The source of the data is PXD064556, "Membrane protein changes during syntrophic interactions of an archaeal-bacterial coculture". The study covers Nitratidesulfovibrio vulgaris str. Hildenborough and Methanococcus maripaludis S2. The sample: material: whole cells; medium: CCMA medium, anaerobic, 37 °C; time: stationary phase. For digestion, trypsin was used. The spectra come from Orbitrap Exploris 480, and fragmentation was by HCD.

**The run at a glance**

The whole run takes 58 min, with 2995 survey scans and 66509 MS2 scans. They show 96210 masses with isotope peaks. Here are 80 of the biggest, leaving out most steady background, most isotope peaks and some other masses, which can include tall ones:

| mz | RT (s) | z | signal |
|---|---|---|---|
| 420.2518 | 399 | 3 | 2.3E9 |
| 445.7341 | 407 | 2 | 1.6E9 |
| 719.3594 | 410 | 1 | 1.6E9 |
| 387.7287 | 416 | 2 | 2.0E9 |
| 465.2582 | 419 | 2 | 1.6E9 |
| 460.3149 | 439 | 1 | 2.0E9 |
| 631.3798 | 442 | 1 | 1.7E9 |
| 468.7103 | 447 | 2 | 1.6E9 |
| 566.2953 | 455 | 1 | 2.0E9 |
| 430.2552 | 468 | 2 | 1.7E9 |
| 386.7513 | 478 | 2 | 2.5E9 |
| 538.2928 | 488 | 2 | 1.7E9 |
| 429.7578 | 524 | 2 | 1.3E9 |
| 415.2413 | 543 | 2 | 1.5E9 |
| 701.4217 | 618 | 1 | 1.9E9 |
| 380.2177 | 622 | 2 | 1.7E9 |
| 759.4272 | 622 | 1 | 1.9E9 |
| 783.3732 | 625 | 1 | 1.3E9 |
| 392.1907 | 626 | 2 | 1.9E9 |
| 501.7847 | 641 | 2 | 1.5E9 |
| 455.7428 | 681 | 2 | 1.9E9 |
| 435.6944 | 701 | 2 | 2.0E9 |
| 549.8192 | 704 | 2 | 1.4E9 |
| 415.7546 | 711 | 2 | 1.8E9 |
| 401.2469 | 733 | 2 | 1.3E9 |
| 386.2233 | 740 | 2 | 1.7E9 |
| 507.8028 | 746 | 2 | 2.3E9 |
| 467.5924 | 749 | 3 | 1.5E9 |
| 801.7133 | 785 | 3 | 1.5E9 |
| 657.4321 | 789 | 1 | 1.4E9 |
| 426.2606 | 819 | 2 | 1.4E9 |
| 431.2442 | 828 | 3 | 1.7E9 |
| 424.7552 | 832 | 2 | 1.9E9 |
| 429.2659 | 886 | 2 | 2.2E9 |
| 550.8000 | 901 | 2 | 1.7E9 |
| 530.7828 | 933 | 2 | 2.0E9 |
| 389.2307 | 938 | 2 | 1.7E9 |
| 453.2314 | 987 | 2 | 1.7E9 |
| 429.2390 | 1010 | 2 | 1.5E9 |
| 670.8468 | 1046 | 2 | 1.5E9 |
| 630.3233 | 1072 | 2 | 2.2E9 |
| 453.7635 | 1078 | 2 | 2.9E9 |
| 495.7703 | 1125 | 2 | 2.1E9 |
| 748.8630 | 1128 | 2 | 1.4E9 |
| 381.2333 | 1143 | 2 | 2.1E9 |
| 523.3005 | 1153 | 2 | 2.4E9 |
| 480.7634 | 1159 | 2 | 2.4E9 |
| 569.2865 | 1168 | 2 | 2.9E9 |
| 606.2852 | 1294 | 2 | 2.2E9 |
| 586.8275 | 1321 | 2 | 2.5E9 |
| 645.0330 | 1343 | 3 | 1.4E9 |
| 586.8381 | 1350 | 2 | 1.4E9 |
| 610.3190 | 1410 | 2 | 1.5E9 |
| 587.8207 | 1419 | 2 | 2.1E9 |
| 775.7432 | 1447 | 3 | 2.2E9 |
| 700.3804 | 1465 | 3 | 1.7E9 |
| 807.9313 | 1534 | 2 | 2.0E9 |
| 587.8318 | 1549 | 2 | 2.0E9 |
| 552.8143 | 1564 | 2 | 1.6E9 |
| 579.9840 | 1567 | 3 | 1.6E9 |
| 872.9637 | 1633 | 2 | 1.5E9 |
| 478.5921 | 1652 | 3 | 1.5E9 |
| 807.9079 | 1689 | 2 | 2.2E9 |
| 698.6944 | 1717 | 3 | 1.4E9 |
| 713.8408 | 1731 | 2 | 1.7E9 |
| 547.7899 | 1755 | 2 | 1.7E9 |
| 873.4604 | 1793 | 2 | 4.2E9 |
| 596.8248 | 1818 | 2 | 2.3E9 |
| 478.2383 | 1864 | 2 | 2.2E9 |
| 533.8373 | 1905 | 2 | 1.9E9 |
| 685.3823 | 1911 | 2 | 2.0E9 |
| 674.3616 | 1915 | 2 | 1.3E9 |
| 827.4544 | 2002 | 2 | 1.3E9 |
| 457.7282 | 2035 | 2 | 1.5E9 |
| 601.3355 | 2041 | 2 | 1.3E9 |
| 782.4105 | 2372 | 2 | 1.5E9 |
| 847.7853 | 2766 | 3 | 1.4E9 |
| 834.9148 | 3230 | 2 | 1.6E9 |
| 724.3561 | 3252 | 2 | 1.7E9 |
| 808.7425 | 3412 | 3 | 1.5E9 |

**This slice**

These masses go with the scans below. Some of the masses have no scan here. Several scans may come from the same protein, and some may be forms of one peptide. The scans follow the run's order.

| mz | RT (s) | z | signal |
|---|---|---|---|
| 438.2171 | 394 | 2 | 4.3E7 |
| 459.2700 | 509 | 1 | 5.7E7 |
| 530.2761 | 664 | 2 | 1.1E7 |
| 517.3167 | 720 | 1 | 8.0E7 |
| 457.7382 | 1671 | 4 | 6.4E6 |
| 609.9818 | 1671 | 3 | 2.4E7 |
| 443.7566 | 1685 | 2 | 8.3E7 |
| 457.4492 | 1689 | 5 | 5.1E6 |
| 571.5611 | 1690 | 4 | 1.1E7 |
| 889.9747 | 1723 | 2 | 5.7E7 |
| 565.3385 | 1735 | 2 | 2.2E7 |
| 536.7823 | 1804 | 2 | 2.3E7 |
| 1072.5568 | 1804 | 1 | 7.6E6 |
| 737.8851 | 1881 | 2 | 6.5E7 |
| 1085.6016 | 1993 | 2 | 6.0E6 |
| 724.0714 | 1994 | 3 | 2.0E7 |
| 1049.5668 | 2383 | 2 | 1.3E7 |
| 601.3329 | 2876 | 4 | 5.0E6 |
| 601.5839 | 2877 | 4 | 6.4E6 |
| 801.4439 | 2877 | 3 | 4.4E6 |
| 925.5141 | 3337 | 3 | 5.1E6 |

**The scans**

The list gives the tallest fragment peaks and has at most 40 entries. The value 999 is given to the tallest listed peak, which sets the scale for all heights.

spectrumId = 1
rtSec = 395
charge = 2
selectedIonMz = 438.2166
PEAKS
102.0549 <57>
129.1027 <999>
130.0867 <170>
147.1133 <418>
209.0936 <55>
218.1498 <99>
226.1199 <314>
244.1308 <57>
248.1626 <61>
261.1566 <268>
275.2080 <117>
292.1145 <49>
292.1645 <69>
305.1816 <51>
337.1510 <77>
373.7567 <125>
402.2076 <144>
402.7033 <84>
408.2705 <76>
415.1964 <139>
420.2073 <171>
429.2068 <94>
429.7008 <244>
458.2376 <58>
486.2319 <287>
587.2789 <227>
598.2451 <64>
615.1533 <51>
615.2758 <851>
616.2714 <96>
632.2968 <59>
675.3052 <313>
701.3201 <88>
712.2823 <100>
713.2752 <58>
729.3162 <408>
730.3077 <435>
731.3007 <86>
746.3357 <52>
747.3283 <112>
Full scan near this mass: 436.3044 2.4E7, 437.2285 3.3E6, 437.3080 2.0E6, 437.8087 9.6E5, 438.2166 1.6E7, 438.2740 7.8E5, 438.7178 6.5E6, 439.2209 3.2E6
Fragment annotation:
- 102.0549: imm. E
- 129.1027: y1-H2O
- 130.0867: y1-NH3
- 147.1133: y1
- 244.1308: y2-NH3
- 261.1566: y2
- 415.1964: b3
- 429.2068: parent-H2O++
- 429.7008: parent-NH3++
- 458.2376: a4
- 486.2319: b4
- 587.2789: a5
- 598.2451: b5-NH3
- 615.2758: b5
- 701.3201: a6
- 729.3162: b6
Plausible peptides:
* REEAENK 70%
Source protein: Peptidase, M16 family (DVU_0941, Q72DI8, Nitratidesulfovibrio vulgaris), if the peptide is right

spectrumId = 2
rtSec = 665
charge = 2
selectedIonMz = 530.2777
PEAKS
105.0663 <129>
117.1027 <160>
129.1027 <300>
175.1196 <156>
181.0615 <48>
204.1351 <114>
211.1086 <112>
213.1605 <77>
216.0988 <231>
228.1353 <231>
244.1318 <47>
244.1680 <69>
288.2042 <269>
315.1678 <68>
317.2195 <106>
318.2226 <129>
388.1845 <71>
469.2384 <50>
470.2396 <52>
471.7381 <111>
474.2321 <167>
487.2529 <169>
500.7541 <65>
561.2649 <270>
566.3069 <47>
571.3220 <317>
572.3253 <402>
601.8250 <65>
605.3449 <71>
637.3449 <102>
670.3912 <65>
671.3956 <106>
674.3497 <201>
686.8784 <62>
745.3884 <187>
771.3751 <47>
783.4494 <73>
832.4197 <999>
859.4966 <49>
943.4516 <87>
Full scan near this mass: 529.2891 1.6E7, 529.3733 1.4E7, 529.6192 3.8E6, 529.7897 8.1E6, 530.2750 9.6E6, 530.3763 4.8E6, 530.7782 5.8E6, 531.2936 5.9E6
Fragment annotation:
- 175.1196: y1
- 211.1086: b2-NH3
- 216.0988: int. QS
- 228.1353: b2
- 315.1678: b3
- 471.7381: y9-H2O++
- 474.2321: y4
- 561.2649: y5
- 674.3497: y6
- 745.3884: y7
- 832.4197: y8
- 943.4516: y9-NH3
Plausible peptides:
* VQSALSPSDR 99%
Source protein: Peptidase, M16 family (DVU_0941, Q72DI8, Nitratidesulfovibrio vulgaris)
Further peaks fit a co-eluting peptide: SGDKVPADLR [z=2] - y2 288.2042, b4 388.1845, b5 487.2529, y5 571.3220, y6 670.3912

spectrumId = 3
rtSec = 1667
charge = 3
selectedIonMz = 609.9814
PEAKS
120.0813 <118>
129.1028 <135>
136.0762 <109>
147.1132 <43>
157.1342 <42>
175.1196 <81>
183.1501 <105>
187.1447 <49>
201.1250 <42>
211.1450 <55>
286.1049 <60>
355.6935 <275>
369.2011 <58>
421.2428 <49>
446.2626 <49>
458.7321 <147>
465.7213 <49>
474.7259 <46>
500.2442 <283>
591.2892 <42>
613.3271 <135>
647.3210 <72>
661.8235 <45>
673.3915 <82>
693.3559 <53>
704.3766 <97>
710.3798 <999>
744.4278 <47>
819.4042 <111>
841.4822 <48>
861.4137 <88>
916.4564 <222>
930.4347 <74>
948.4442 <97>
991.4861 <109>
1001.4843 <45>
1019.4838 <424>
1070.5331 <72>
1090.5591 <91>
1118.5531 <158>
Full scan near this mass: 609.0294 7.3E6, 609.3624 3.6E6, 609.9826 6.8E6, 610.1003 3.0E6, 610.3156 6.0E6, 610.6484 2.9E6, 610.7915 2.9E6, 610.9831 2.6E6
Fragment annotation:
- 120.0813: imm. F
- 175.1196: y1
- 183.1501: int. PL-CO
- 211.1450: int. PL
- 355.6935: y6++
- 369.2011: y3
- 465.7213: b8-H2O++
- 474.7259: b8++
- 500.2442: y4
- 613.3271: y5
- 647.3210: b5
- 693.3559: y6-NH3
- 710.3798: y6
- 861.4137: b7
- 930.4347: b8-H2O
- 948.4442: b8
- 991.4861: a9
- 1019.4838: b9
- 1090.5591: a10
- 1118.5531: b10
Plausible peptides:
* FDRLDVDSAVPLMGHR 99%
Source protein: Peptidase, M16 family (DVU_0941, Q72DI8, Nitratidesulfovibrio vulgaris)

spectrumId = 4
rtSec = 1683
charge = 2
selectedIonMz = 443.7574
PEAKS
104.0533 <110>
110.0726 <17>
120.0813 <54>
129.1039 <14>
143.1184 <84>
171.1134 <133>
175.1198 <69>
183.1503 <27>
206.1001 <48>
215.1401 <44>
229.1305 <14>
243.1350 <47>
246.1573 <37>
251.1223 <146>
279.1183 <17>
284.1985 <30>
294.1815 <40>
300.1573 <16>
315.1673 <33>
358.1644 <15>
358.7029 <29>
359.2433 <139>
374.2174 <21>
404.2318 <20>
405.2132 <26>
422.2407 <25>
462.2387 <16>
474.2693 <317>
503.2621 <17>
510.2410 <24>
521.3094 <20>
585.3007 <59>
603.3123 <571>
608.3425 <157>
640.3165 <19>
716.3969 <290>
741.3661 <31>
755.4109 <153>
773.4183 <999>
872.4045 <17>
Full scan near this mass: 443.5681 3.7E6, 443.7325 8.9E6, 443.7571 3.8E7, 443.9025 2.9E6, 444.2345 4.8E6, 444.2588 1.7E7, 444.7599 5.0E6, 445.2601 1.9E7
Fragment annotation:
- 143.1184: a2
- 171.1134: b2
- 175.1198: y1
- 215.1401: int. LE-CO
- 229.1305: y2-NH3
- 243.1350: int. LE
- 246.1573: y2
- 284.1985: b3
- 300.1573: int. GLE
- 358.1644: int. LED
- 358.7029: y6++
- 359.2433: y3
- 474.2693: y4
- 585.3007: y5-H2O
- 603.3123: y5
- 716.3969: y6
- 755.4109: y7-H2O
- 773.4183: y7
Plausible peptides:
* LGLEDLAR 99%
Source protein: Peptidase, M16 family (DVU_0941, Q72DI8, Nitratidesulfovibrio vulgaris)

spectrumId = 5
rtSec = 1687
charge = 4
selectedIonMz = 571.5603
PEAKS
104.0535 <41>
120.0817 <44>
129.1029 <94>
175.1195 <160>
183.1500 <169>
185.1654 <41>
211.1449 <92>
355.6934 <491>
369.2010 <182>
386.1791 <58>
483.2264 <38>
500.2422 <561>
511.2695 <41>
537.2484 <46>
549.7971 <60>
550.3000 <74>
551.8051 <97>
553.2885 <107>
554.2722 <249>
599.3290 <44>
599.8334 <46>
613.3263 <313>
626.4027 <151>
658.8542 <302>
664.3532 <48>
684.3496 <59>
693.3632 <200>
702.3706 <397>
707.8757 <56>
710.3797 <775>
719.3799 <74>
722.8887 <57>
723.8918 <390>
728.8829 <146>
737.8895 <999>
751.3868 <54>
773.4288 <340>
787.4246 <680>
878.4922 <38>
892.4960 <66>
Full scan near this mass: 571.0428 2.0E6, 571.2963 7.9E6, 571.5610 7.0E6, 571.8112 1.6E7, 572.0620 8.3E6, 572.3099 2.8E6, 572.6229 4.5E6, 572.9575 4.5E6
Against scan 3, this peptide measures about 455.29 Da heavier. Shared peaks include scan 3's y1, y3, y4, y5, y6 and y6++. Shifted by that mass, divided by the ion's charge: scan 3's b8++ to 702.3706 (b12++ here).
Fragment annotation:
- 104.0535: imm. M
- 120.0817: imm. F
- 175.1195: y1
- 183.1500: int. PL-CO
- 185.1654: a2
- 211.1449: int. PL
- 355.6934: y6++
- 369.2010: y3
- 500.2422: y4
- 551.8051: b9++
- 613.3263: y5
- 658.8542: b11++
- 702.3706: b12++
- 710.3797: y6
- 728.8829: b13-H2O++
- 737.8895: b13++
- 787.4246: b14++
- 892.4960: b16++
Plausible peptides:
* VLSRFDRLDVDSAVPLMGHR 90%
Source protein: Peptidase, M16 family (DVU_0941, Q72DI8, Nitratidesulfovibrio vulgaris)

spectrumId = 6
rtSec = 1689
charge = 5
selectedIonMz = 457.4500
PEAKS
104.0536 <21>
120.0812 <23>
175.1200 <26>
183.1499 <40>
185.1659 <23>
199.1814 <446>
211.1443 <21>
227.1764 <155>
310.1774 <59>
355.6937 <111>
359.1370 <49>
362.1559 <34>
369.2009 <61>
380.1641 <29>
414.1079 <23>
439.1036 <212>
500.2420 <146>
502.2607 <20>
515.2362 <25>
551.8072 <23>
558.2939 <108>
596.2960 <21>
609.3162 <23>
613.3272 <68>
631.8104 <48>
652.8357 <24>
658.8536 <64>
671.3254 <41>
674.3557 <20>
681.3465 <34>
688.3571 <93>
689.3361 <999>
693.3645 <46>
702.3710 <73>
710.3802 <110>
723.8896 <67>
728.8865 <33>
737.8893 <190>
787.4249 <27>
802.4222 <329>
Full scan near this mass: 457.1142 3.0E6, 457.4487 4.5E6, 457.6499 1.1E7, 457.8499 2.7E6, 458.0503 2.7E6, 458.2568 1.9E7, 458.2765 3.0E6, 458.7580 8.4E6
The same neutral mass as scan 5, in a different charge state and at about the same time. Recurring here: that scan's b13++, b14++, y1, y3, y4, y5, y6 and y6++.
Fragment annotation:
- 104.0536: imm. M
- 120.0812: imm. F
- 175.1200: y1
- 185.1659: a2
- 355.6937: y6++
- 369.2009: y3
- 500.2420: y4
- 551.8072: b9++
- 596.2960: y5-NH3
- 613.3272: y5
- 658.8536: b11++
- 693.3645: b12-H2O++
- 702.3710: b12++
- 710.3802: y6
- 728.8865: b13-H2O++
- 737.8893: b13++
- 787.4249: b14++
Plausible peptides:
* VLSRFDRLDVDSAVPLMGHR 90%
Source protein: Peptidase, M16 family (DVU_0941, Q72DI8, Nitratidesulfovibrio vulgaris)

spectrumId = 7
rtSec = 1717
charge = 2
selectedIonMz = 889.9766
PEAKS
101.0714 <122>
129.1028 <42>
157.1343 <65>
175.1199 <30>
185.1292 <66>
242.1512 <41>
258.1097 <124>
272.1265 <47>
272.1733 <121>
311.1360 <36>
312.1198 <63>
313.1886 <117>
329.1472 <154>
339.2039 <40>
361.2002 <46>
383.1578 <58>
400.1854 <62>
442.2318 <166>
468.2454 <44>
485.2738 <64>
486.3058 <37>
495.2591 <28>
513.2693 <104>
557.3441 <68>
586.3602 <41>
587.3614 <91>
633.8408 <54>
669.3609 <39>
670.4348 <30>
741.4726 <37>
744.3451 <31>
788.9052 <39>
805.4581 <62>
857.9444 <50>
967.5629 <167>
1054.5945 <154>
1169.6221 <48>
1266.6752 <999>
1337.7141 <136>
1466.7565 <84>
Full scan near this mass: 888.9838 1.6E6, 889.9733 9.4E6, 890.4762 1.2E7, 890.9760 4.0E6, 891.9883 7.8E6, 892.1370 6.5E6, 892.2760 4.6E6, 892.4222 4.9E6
Fragment annotation:
- 101.0714: imm. Q
- 157.1343: a2
- 175.1199: y1
- 185.1292: b2
- 242.1512: int. LQ
- 258.1097: int. QE
- 272.1733: y2
- 311.1360: int. QEA-H2O
- 313.1886: b3
- 329.1472: int. QEA
- 442.2318: b4
- 485.2738: a5
- 486.3058: y4
- 495.2591: b5-H2O
- 513.2693: b5
- 557.3441: y5
- 633.8408: y12++
- 669.3609: y13++
- 670.4348: y6
- 741.4726: y7
- 788.9052: y15-H2O++
- 967.5629: y9
- 1054.5945: y10
- 1169.6221: y11
- 1266.6752: y12
- 1337.7141: y13
- 1466.7565: y14
Plausible peptides:
* ALQEAPDSPEALATIPR 99%
Source protein: Peptidase, M16 family (DVU_0941, Q72DI8, Nitratidesulfovibrio vulgaris)

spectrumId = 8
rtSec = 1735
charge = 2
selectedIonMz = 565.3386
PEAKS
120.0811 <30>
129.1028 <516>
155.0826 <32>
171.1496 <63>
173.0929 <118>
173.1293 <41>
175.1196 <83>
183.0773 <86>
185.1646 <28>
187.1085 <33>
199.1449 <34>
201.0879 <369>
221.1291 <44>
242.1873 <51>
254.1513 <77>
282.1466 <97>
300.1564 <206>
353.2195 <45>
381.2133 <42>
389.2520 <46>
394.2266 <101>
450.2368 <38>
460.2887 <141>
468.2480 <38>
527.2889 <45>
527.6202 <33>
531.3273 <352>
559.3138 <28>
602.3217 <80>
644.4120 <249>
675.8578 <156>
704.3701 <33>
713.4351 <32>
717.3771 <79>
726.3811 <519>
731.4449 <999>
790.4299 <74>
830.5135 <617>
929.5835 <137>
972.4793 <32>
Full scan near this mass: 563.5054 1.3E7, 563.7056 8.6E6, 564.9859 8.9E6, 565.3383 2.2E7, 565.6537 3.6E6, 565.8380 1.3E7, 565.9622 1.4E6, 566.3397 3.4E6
Fragment annotation:
- 171.1496: int. VV-CO
- 173.0929: a2
- 175.1196: y1
- 183.0773: b2-H2O
- 187.1085: int. VS
- 199.1449: int. VV
- 201.0879: b2
- 282.1466: b3-H2O
- 300.1564: b3
- 381.2133: b4-H2O
- 389.2520: y3
- 460.2887: y4
- 468.2480: b5-H2O
- 531.3273: y5
- 644.4120: y6
- 713.4351: y7-H2O
- 731.4449: y7
- 830.5135: y8
- 929.5835: y9
Plausible peptides:
* EAVVSLAATLR 99%
Source protein: Peptidase, M16 family (DVU_0941, Q72DI8, Nitratidesulfovibrio vulgaris)

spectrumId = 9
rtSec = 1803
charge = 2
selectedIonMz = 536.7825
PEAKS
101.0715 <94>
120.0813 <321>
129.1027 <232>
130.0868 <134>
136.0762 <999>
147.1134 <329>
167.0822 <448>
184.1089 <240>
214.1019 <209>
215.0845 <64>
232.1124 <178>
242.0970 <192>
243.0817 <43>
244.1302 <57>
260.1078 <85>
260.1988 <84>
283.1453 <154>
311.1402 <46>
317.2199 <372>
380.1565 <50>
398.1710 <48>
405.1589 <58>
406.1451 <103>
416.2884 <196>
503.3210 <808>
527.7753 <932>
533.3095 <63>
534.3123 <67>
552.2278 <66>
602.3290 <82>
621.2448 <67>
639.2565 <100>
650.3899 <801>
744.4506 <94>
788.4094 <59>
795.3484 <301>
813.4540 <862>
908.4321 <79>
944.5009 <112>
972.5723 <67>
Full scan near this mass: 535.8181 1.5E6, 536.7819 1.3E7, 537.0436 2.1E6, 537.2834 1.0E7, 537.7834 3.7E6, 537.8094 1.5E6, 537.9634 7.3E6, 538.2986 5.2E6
Fragment annotation:
- 101.0715: a1
- 120.0813: imm. F
- 129.1027: y1-H2O
- 130.0868: y1-NH3
- 136.0762: imm. Y
- 147.1134: y1
- 232.1124: a2
- 242.0970: b2-H2O
- 243.0817: b2-NH3
- 244.1302: int. SVG
- 260.1078: b2
- 260.1988: y2
- 283.1453: int. YF-CO
- 311.1402: int. YF
- 317.2199: y3
- 398.1710: int. YFS
- 405.1589: b3-H2O
- 406.1451: b3-NH3
- 416.2884: y4
- 503.3210: y5
- 527.7753: parent-H2O++
- 552.2278: b4-H2O
- 639.2565: b5-H2O
- 650.3899: y6
- 795.3484: b7-H2O
- 813.4540: y7
- 908.4321: b8-H2O
- 944.5009: y8
Plausible peptides:
* QMYFSVGLK 99%
Source protein: Peptidase, M16 family (DVU_0941, Q72DI8, Nitratidesulfovibrio vulgaris)

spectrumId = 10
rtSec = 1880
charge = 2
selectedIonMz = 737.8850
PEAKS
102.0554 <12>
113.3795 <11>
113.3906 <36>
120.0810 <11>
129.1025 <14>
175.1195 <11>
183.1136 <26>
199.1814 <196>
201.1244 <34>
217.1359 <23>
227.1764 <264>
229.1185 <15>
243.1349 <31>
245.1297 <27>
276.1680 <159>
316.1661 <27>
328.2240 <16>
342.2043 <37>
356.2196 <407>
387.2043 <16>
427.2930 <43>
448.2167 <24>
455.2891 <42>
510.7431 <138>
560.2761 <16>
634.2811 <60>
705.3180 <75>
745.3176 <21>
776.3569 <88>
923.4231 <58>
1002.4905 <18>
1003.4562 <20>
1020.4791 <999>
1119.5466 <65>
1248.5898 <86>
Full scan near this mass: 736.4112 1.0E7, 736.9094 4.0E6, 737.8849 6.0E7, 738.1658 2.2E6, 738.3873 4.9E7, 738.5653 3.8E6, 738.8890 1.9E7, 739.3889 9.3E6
Fragment annotation:
- 102.0554: imm. E
- 120.0810: imm. F
- 175.1195: y1
- 199.1814: a2
- 201.1244: int. EV-CO
- 217.1359: int. PF-CO
- 227.1764: b2
- 229.1185: int. EV
- 243.1349: int. LE
- 245.1297: int. PF
- 276.1680: y2
- 316.1661: int. PFA
- 328.2240: a3
- 342.2043: int. LEV
- 356.2196: b3
- 387.2043: int. PFAA
- 427.2930: a4
- 448.2167: y4
- 455.2891: b4
- 510.7431: y10++
- 560.2761: y11++
- 634.2811: y6
- 705.3180: y7
- 776.3569: y8
- 923.4231: y9
- 1003.4562: y10-NH3
- 1020.4791: y10
- 1119.5466: y11
- 1248.5898: y12
Plausible peptides:
* LLEVPFAAGEGDTR 99%
Source protein: Peptidase, M16 family (DVU_0941, Q72DI8, Nitratidesulfovibrio vulgaris)

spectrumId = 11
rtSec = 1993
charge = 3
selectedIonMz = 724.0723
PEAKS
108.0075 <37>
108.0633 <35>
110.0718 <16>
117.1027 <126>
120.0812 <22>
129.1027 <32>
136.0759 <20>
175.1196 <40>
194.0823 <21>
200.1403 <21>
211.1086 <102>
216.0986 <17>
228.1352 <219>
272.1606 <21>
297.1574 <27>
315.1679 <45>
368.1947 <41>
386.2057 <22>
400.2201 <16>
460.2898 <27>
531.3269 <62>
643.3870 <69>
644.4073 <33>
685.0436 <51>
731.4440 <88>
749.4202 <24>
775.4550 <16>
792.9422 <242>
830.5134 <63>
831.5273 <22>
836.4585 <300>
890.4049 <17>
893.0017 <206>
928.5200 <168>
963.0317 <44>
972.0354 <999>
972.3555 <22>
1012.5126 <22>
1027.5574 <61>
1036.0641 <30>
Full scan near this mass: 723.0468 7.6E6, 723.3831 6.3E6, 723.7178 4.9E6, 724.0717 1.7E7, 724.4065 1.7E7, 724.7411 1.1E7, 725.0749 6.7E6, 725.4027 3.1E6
Relative to scan 8, the neutral mass is about 1040.53 Da heavier. Shared peaks include that scan's y1, y4, y5, y6, y7 and y8.
Fragment annotation:
- 175.1196: y1
- 200.1403: a2
- 211.1086: b2-NH3
- 216.0986: int. QS
- 228.1352: b2
- 272.1606: int. SAL
- 297.1574: b3-H2O
- 315.1679: b3
- 368.1947: b4-H2O
- 386.2057: b4
- 400.2201: int. QSAL
- 460.2898: y4
- 531.3269: y5
- 643.3870: y12++
- 644.4073: y6
- 731.4440: y7
- 792.9422: y15++
- 830.5134: y8
- 836.4585: y16++
- 893.0017: y17++
- 928.5200: y18++
- 963.0317: y19-H2O++
- 972.0354: y19++
- 1027.5574: y20-NH3++
- 1036.0641: y20++
Plausible peptides:
* VQSALSPSDREAVVSLAATLR 99%
Source protein: Peptidase, M16 family (DVU_0941, Q72DI8, Nitratidesulfovibrio vulgaris)

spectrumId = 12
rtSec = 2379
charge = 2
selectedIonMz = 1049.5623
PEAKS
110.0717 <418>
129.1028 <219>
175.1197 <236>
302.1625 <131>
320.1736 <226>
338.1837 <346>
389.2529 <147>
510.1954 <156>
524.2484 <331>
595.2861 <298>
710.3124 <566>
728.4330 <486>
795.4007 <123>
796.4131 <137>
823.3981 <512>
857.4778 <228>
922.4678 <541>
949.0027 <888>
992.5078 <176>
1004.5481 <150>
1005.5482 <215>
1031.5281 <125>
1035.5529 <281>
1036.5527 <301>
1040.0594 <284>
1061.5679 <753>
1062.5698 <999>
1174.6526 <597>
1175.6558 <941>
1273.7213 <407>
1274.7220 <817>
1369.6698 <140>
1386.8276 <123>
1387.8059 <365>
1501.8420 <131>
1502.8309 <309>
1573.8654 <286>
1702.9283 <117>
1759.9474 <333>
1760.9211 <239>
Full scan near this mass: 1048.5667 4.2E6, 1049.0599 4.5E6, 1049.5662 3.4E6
Fragment annotation:
- 175.1197: y1
Plausible peptides:
* ALIESGLGEDVAGVGLEAELR 60%
Source protein: Peptidase, M16 family (DVU_0941, Q72DI8, Nitratidesulfovibrio vulgaris), if the peptide is right
Further peaks fit a co-eluting peptide: LSHGEADIVLGFEPLETLR [z=2] - b3 338.1837, y3 389.2529, b5 524.2484, b6 595.2861, b7 710.3124, y6 728.4330, b8 823.3981, y7 857.4778, b9 922.4678, y8 1004.5481, b10 1035.5529, y9 1061.5679, y10 1174.6526, y11 1273.7213

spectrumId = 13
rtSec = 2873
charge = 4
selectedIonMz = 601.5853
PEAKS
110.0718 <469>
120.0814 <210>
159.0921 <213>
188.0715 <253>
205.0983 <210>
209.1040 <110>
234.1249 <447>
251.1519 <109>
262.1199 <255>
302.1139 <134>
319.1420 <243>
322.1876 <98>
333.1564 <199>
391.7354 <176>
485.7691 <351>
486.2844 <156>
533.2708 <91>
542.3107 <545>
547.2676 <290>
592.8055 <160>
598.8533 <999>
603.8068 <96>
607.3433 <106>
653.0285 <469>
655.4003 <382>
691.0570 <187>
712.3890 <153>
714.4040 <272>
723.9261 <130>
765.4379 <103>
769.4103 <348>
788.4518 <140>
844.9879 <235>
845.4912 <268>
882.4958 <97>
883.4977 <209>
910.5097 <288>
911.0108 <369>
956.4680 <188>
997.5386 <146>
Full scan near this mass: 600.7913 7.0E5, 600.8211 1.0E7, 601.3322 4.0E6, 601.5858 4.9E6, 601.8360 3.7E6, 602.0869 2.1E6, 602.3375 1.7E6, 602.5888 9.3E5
Fragment annotation:
- 110.0718: imm. H
- 120.0814: imm. F
- 234.1249: a2
- 251.1519: int. LH
- 262.1199: b2
- 322.1876: int. ALH
- 333.1564: b3
- 391.7354: y7++
- 485.7691: y9++
- 542.3107: y10++
- 547.2676: b9++
- 598.8533: y11++
- 603.8068: b10++
- 607.3433: y16+++
- 653.0285: y17+++
- 655.4003: y12++
- 714.4040: y19+++
- 723.9261: y13++
- 765.4379: y7-NH3
- 788.4518: y14++
- 844.9879: y15++
- 845.4912: y15++ isotope
- 910.5097: y16++
- 911.0108: y16++ isotope
- 956.4680: b8
Plausible peptides:
* NFALHMLEHILLGMPGSPLRR isolated at M+1 99%
Source protein: Peptidase, M16 family (DVU_0941, Q72DI8, Nitratidesulfovibrio vulgaris)

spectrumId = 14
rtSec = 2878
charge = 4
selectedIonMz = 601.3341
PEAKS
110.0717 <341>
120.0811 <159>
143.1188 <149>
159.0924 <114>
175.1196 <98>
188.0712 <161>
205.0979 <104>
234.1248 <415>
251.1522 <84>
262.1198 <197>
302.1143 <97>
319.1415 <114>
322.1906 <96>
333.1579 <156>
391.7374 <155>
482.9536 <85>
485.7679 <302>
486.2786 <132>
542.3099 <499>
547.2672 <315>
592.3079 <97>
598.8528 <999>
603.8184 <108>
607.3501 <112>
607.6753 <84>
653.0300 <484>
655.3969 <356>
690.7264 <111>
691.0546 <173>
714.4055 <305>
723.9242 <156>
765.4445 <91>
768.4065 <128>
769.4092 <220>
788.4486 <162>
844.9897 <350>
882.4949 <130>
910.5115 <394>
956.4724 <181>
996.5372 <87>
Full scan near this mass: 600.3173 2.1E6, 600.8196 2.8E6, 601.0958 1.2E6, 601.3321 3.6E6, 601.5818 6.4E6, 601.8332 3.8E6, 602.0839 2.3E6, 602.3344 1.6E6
Fragment annotation:
- 110.0717: imm. H
- 120.0811: imm. F
- 175.1196: y1
- 234.1248: a2
- 251.1522: int. LH
- 262.1198: b2
- 322.1906: int. ALH
- 333.1579: b3
- 391.7374: y7++
- 482.9536: y13+++
- 485.7679: y9++
- 542.3099: y10++
- 547.2672: b9++
- 592.3079: b16+++
- 598.8528: y11++
- 603.8184: b10++
- 607.3501: y16+++
- 653.0300: y17+++
- 655.3969: y12++
- 690.7264: y18+++
- 691.0546: y18+++ isotope
- 714.4055: y19+++
- 723.9242: y13++
- 765.4445: y7-NH3
- 788.4486: y14++
- 844.9897: y15++
- 910.5115: y16++
- 956.4724: b8
Plausible peptides:
* NFALHMLEHILLGMPGSPLRR 99%
Source protein: Peptidase, M16 family (DVU_0941, Q72DI8, Nitratidesulfovibrio vulgaris)

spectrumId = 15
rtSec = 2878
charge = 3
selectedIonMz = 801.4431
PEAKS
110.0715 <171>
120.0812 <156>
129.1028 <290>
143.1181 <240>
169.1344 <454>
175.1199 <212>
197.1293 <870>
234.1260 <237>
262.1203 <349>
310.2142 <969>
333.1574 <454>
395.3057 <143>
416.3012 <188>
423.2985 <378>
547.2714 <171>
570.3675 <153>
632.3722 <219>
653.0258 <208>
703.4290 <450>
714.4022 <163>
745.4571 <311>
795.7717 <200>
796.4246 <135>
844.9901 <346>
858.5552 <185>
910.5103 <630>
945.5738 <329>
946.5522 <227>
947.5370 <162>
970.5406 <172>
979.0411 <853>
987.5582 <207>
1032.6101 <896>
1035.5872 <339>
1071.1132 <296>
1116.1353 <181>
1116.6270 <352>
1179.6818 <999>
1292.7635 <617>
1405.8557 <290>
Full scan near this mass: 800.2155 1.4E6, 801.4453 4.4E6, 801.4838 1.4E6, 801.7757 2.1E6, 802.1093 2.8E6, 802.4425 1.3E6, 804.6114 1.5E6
The same neutral mass as scan 14, in a different charge state and at about the same time. The peaks in common include that scan's b2, b3, b9++, y1, y15++, y16++ and y19+++.
Fragment annotation:
- 110.0715: imm. H
- 120.0812: imm. F
- 175.1199: y1
- 234.1260: a2
- 262.1203: b2
- 333.1574: b3
- 547.2714: b9++
- 714.4022: y19+++
- 795.7717: parent-NH3+++
- 844.9901: y15++
- 910.5103: y16++
- 970.5406: y9
- 979.0411: y17++
- 1035.5872: y18++
- 1179.6818: y11-NH3
- 1292.7635: y12-NH3
Plausible peptides:
* NFALHMLEHILLGMPGSPLRR 90%
Source protein: Peptidase, M16 family (DVU_0941, Q72DI8, Nitratidesulfovibrio vulgaris)

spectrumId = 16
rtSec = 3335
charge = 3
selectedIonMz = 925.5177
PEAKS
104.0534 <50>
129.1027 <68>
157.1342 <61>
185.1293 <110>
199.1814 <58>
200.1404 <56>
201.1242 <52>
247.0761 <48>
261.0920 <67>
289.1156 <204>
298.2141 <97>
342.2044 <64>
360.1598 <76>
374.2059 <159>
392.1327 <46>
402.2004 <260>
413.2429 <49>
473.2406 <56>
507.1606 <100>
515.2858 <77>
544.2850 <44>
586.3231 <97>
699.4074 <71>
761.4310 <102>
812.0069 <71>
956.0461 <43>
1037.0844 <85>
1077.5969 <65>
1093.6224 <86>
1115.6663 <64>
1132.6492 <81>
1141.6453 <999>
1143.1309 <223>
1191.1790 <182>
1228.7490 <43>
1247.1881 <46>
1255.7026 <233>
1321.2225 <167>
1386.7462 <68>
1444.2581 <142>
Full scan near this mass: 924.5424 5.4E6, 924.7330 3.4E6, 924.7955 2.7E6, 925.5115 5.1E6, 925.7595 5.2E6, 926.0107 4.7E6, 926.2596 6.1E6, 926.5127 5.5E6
Fragment annotation:
- 201.1242: b2
- 812.0069: y15++
- 1037.0844: y19++
- 1093.6224: y20++
- 1115.6663: y10
- 1228.7490: y11
Plausible peptides:
* SLTTWLYDGDPLALLAFEKPLAAIR 90%
Source protein: Peptidase, M16 family (DVU_0941, Q72DI8, Nitratidesulfovibrio vulgaris)

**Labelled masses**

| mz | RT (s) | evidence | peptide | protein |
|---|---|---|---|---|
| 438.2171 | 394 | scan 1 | REEAENK (uncertain) | Peptidase, M16 family (Q72DI8), if the peptide is right |
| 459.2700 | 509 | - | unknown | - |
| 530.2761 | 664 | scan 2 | VQSALSPSDR | Peptidase, M16 family (Q72DI8) |
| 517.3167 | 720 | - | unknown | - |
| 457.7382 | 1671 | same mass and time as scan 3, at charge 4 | FDRLDVDSAVPLMGHR | Peptidase, M16 family (Q72DI8) |
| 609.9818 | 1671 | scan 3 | FDRLDVDSAVPLMGHR | Peptidase, M16 family (Q72DI8) |
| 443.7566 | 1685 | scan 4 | LGLEDLAR | Peptidase, M16 family (Q72DI8) |
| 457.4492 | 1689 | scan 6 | VLSRFDRLDVDSAVPLMGHR | Peptidase, M16 family (Q72DI8) |
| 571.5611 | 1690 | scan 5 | VLSRFDRLDVDSAVPLMGHR | Peptidase, M16 family (Q72DI8) |
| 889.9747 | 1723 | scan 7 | ALQEAPDSPEALATIPR | Peptidase, M16 family (Q72DI8) |
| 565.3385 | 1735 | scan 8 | EAVVSLAATLR | Peptidase, M16 family (Q72DI8) |
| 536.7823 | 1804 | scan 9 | QMYFSVGLK | Peptidase, M16 family (Q72DI8) |
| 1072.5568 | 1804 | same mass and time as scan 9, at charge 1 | QMYFSVGLK | Peptidase, M16 family (Q72DI8) |
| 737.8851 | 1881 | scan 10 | LLEVPFAAGEGDTR | Peptidase, M16 family (Q72DI8) |
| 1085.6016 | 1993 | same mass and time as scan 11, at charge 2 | VQSALSPSDREAVVSLAATLR | Peptidase, M16 family (Q72DI8) |
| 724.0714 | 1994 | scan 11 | VQSALSPSDREAVVSLAATLR | Peptidase, M16 family (Q72DI8) |
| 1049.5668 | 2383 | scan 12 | ALIESGLGEDVAGVGLEAELR (uncertain) | Peptidase, M16 family (Q72DI8), if the peptide is right |
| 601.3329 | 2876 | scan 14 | NFALHMLEHILLGMPGSPLRR | Peptidase, M16 family (Q72DI8) |
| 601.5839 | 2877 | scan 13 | NFALHMLEHILLGMPGSPLRR isolated at M+1 | Peptidase, M16 family (Q72DI8) |
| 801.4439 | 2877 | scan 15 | NFALHMLEHILLGMPGSPLRR | Peptidase, M16 family (Q72DI8) |
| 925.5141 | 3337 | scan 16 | SLTTWLYDGDPLALLAFEKPLAAIR | Peptidase, M16 family (Q72DI8) |

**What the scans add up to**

- Scans 2, 3, 4, 5, 6, 7, 8, 9, 10, 11, 13, 14, 15 and 16: 11 peptides of Peptidase, M16 family (DVU_0941, Q72DI8, Nitratidesulfovibrio vulgaris). These scans cover residues 237-256, 261-274, 292-312, 334-342, 402-426 and 475-520 of its 964 residues. Scans 1 and 12 may belong here too.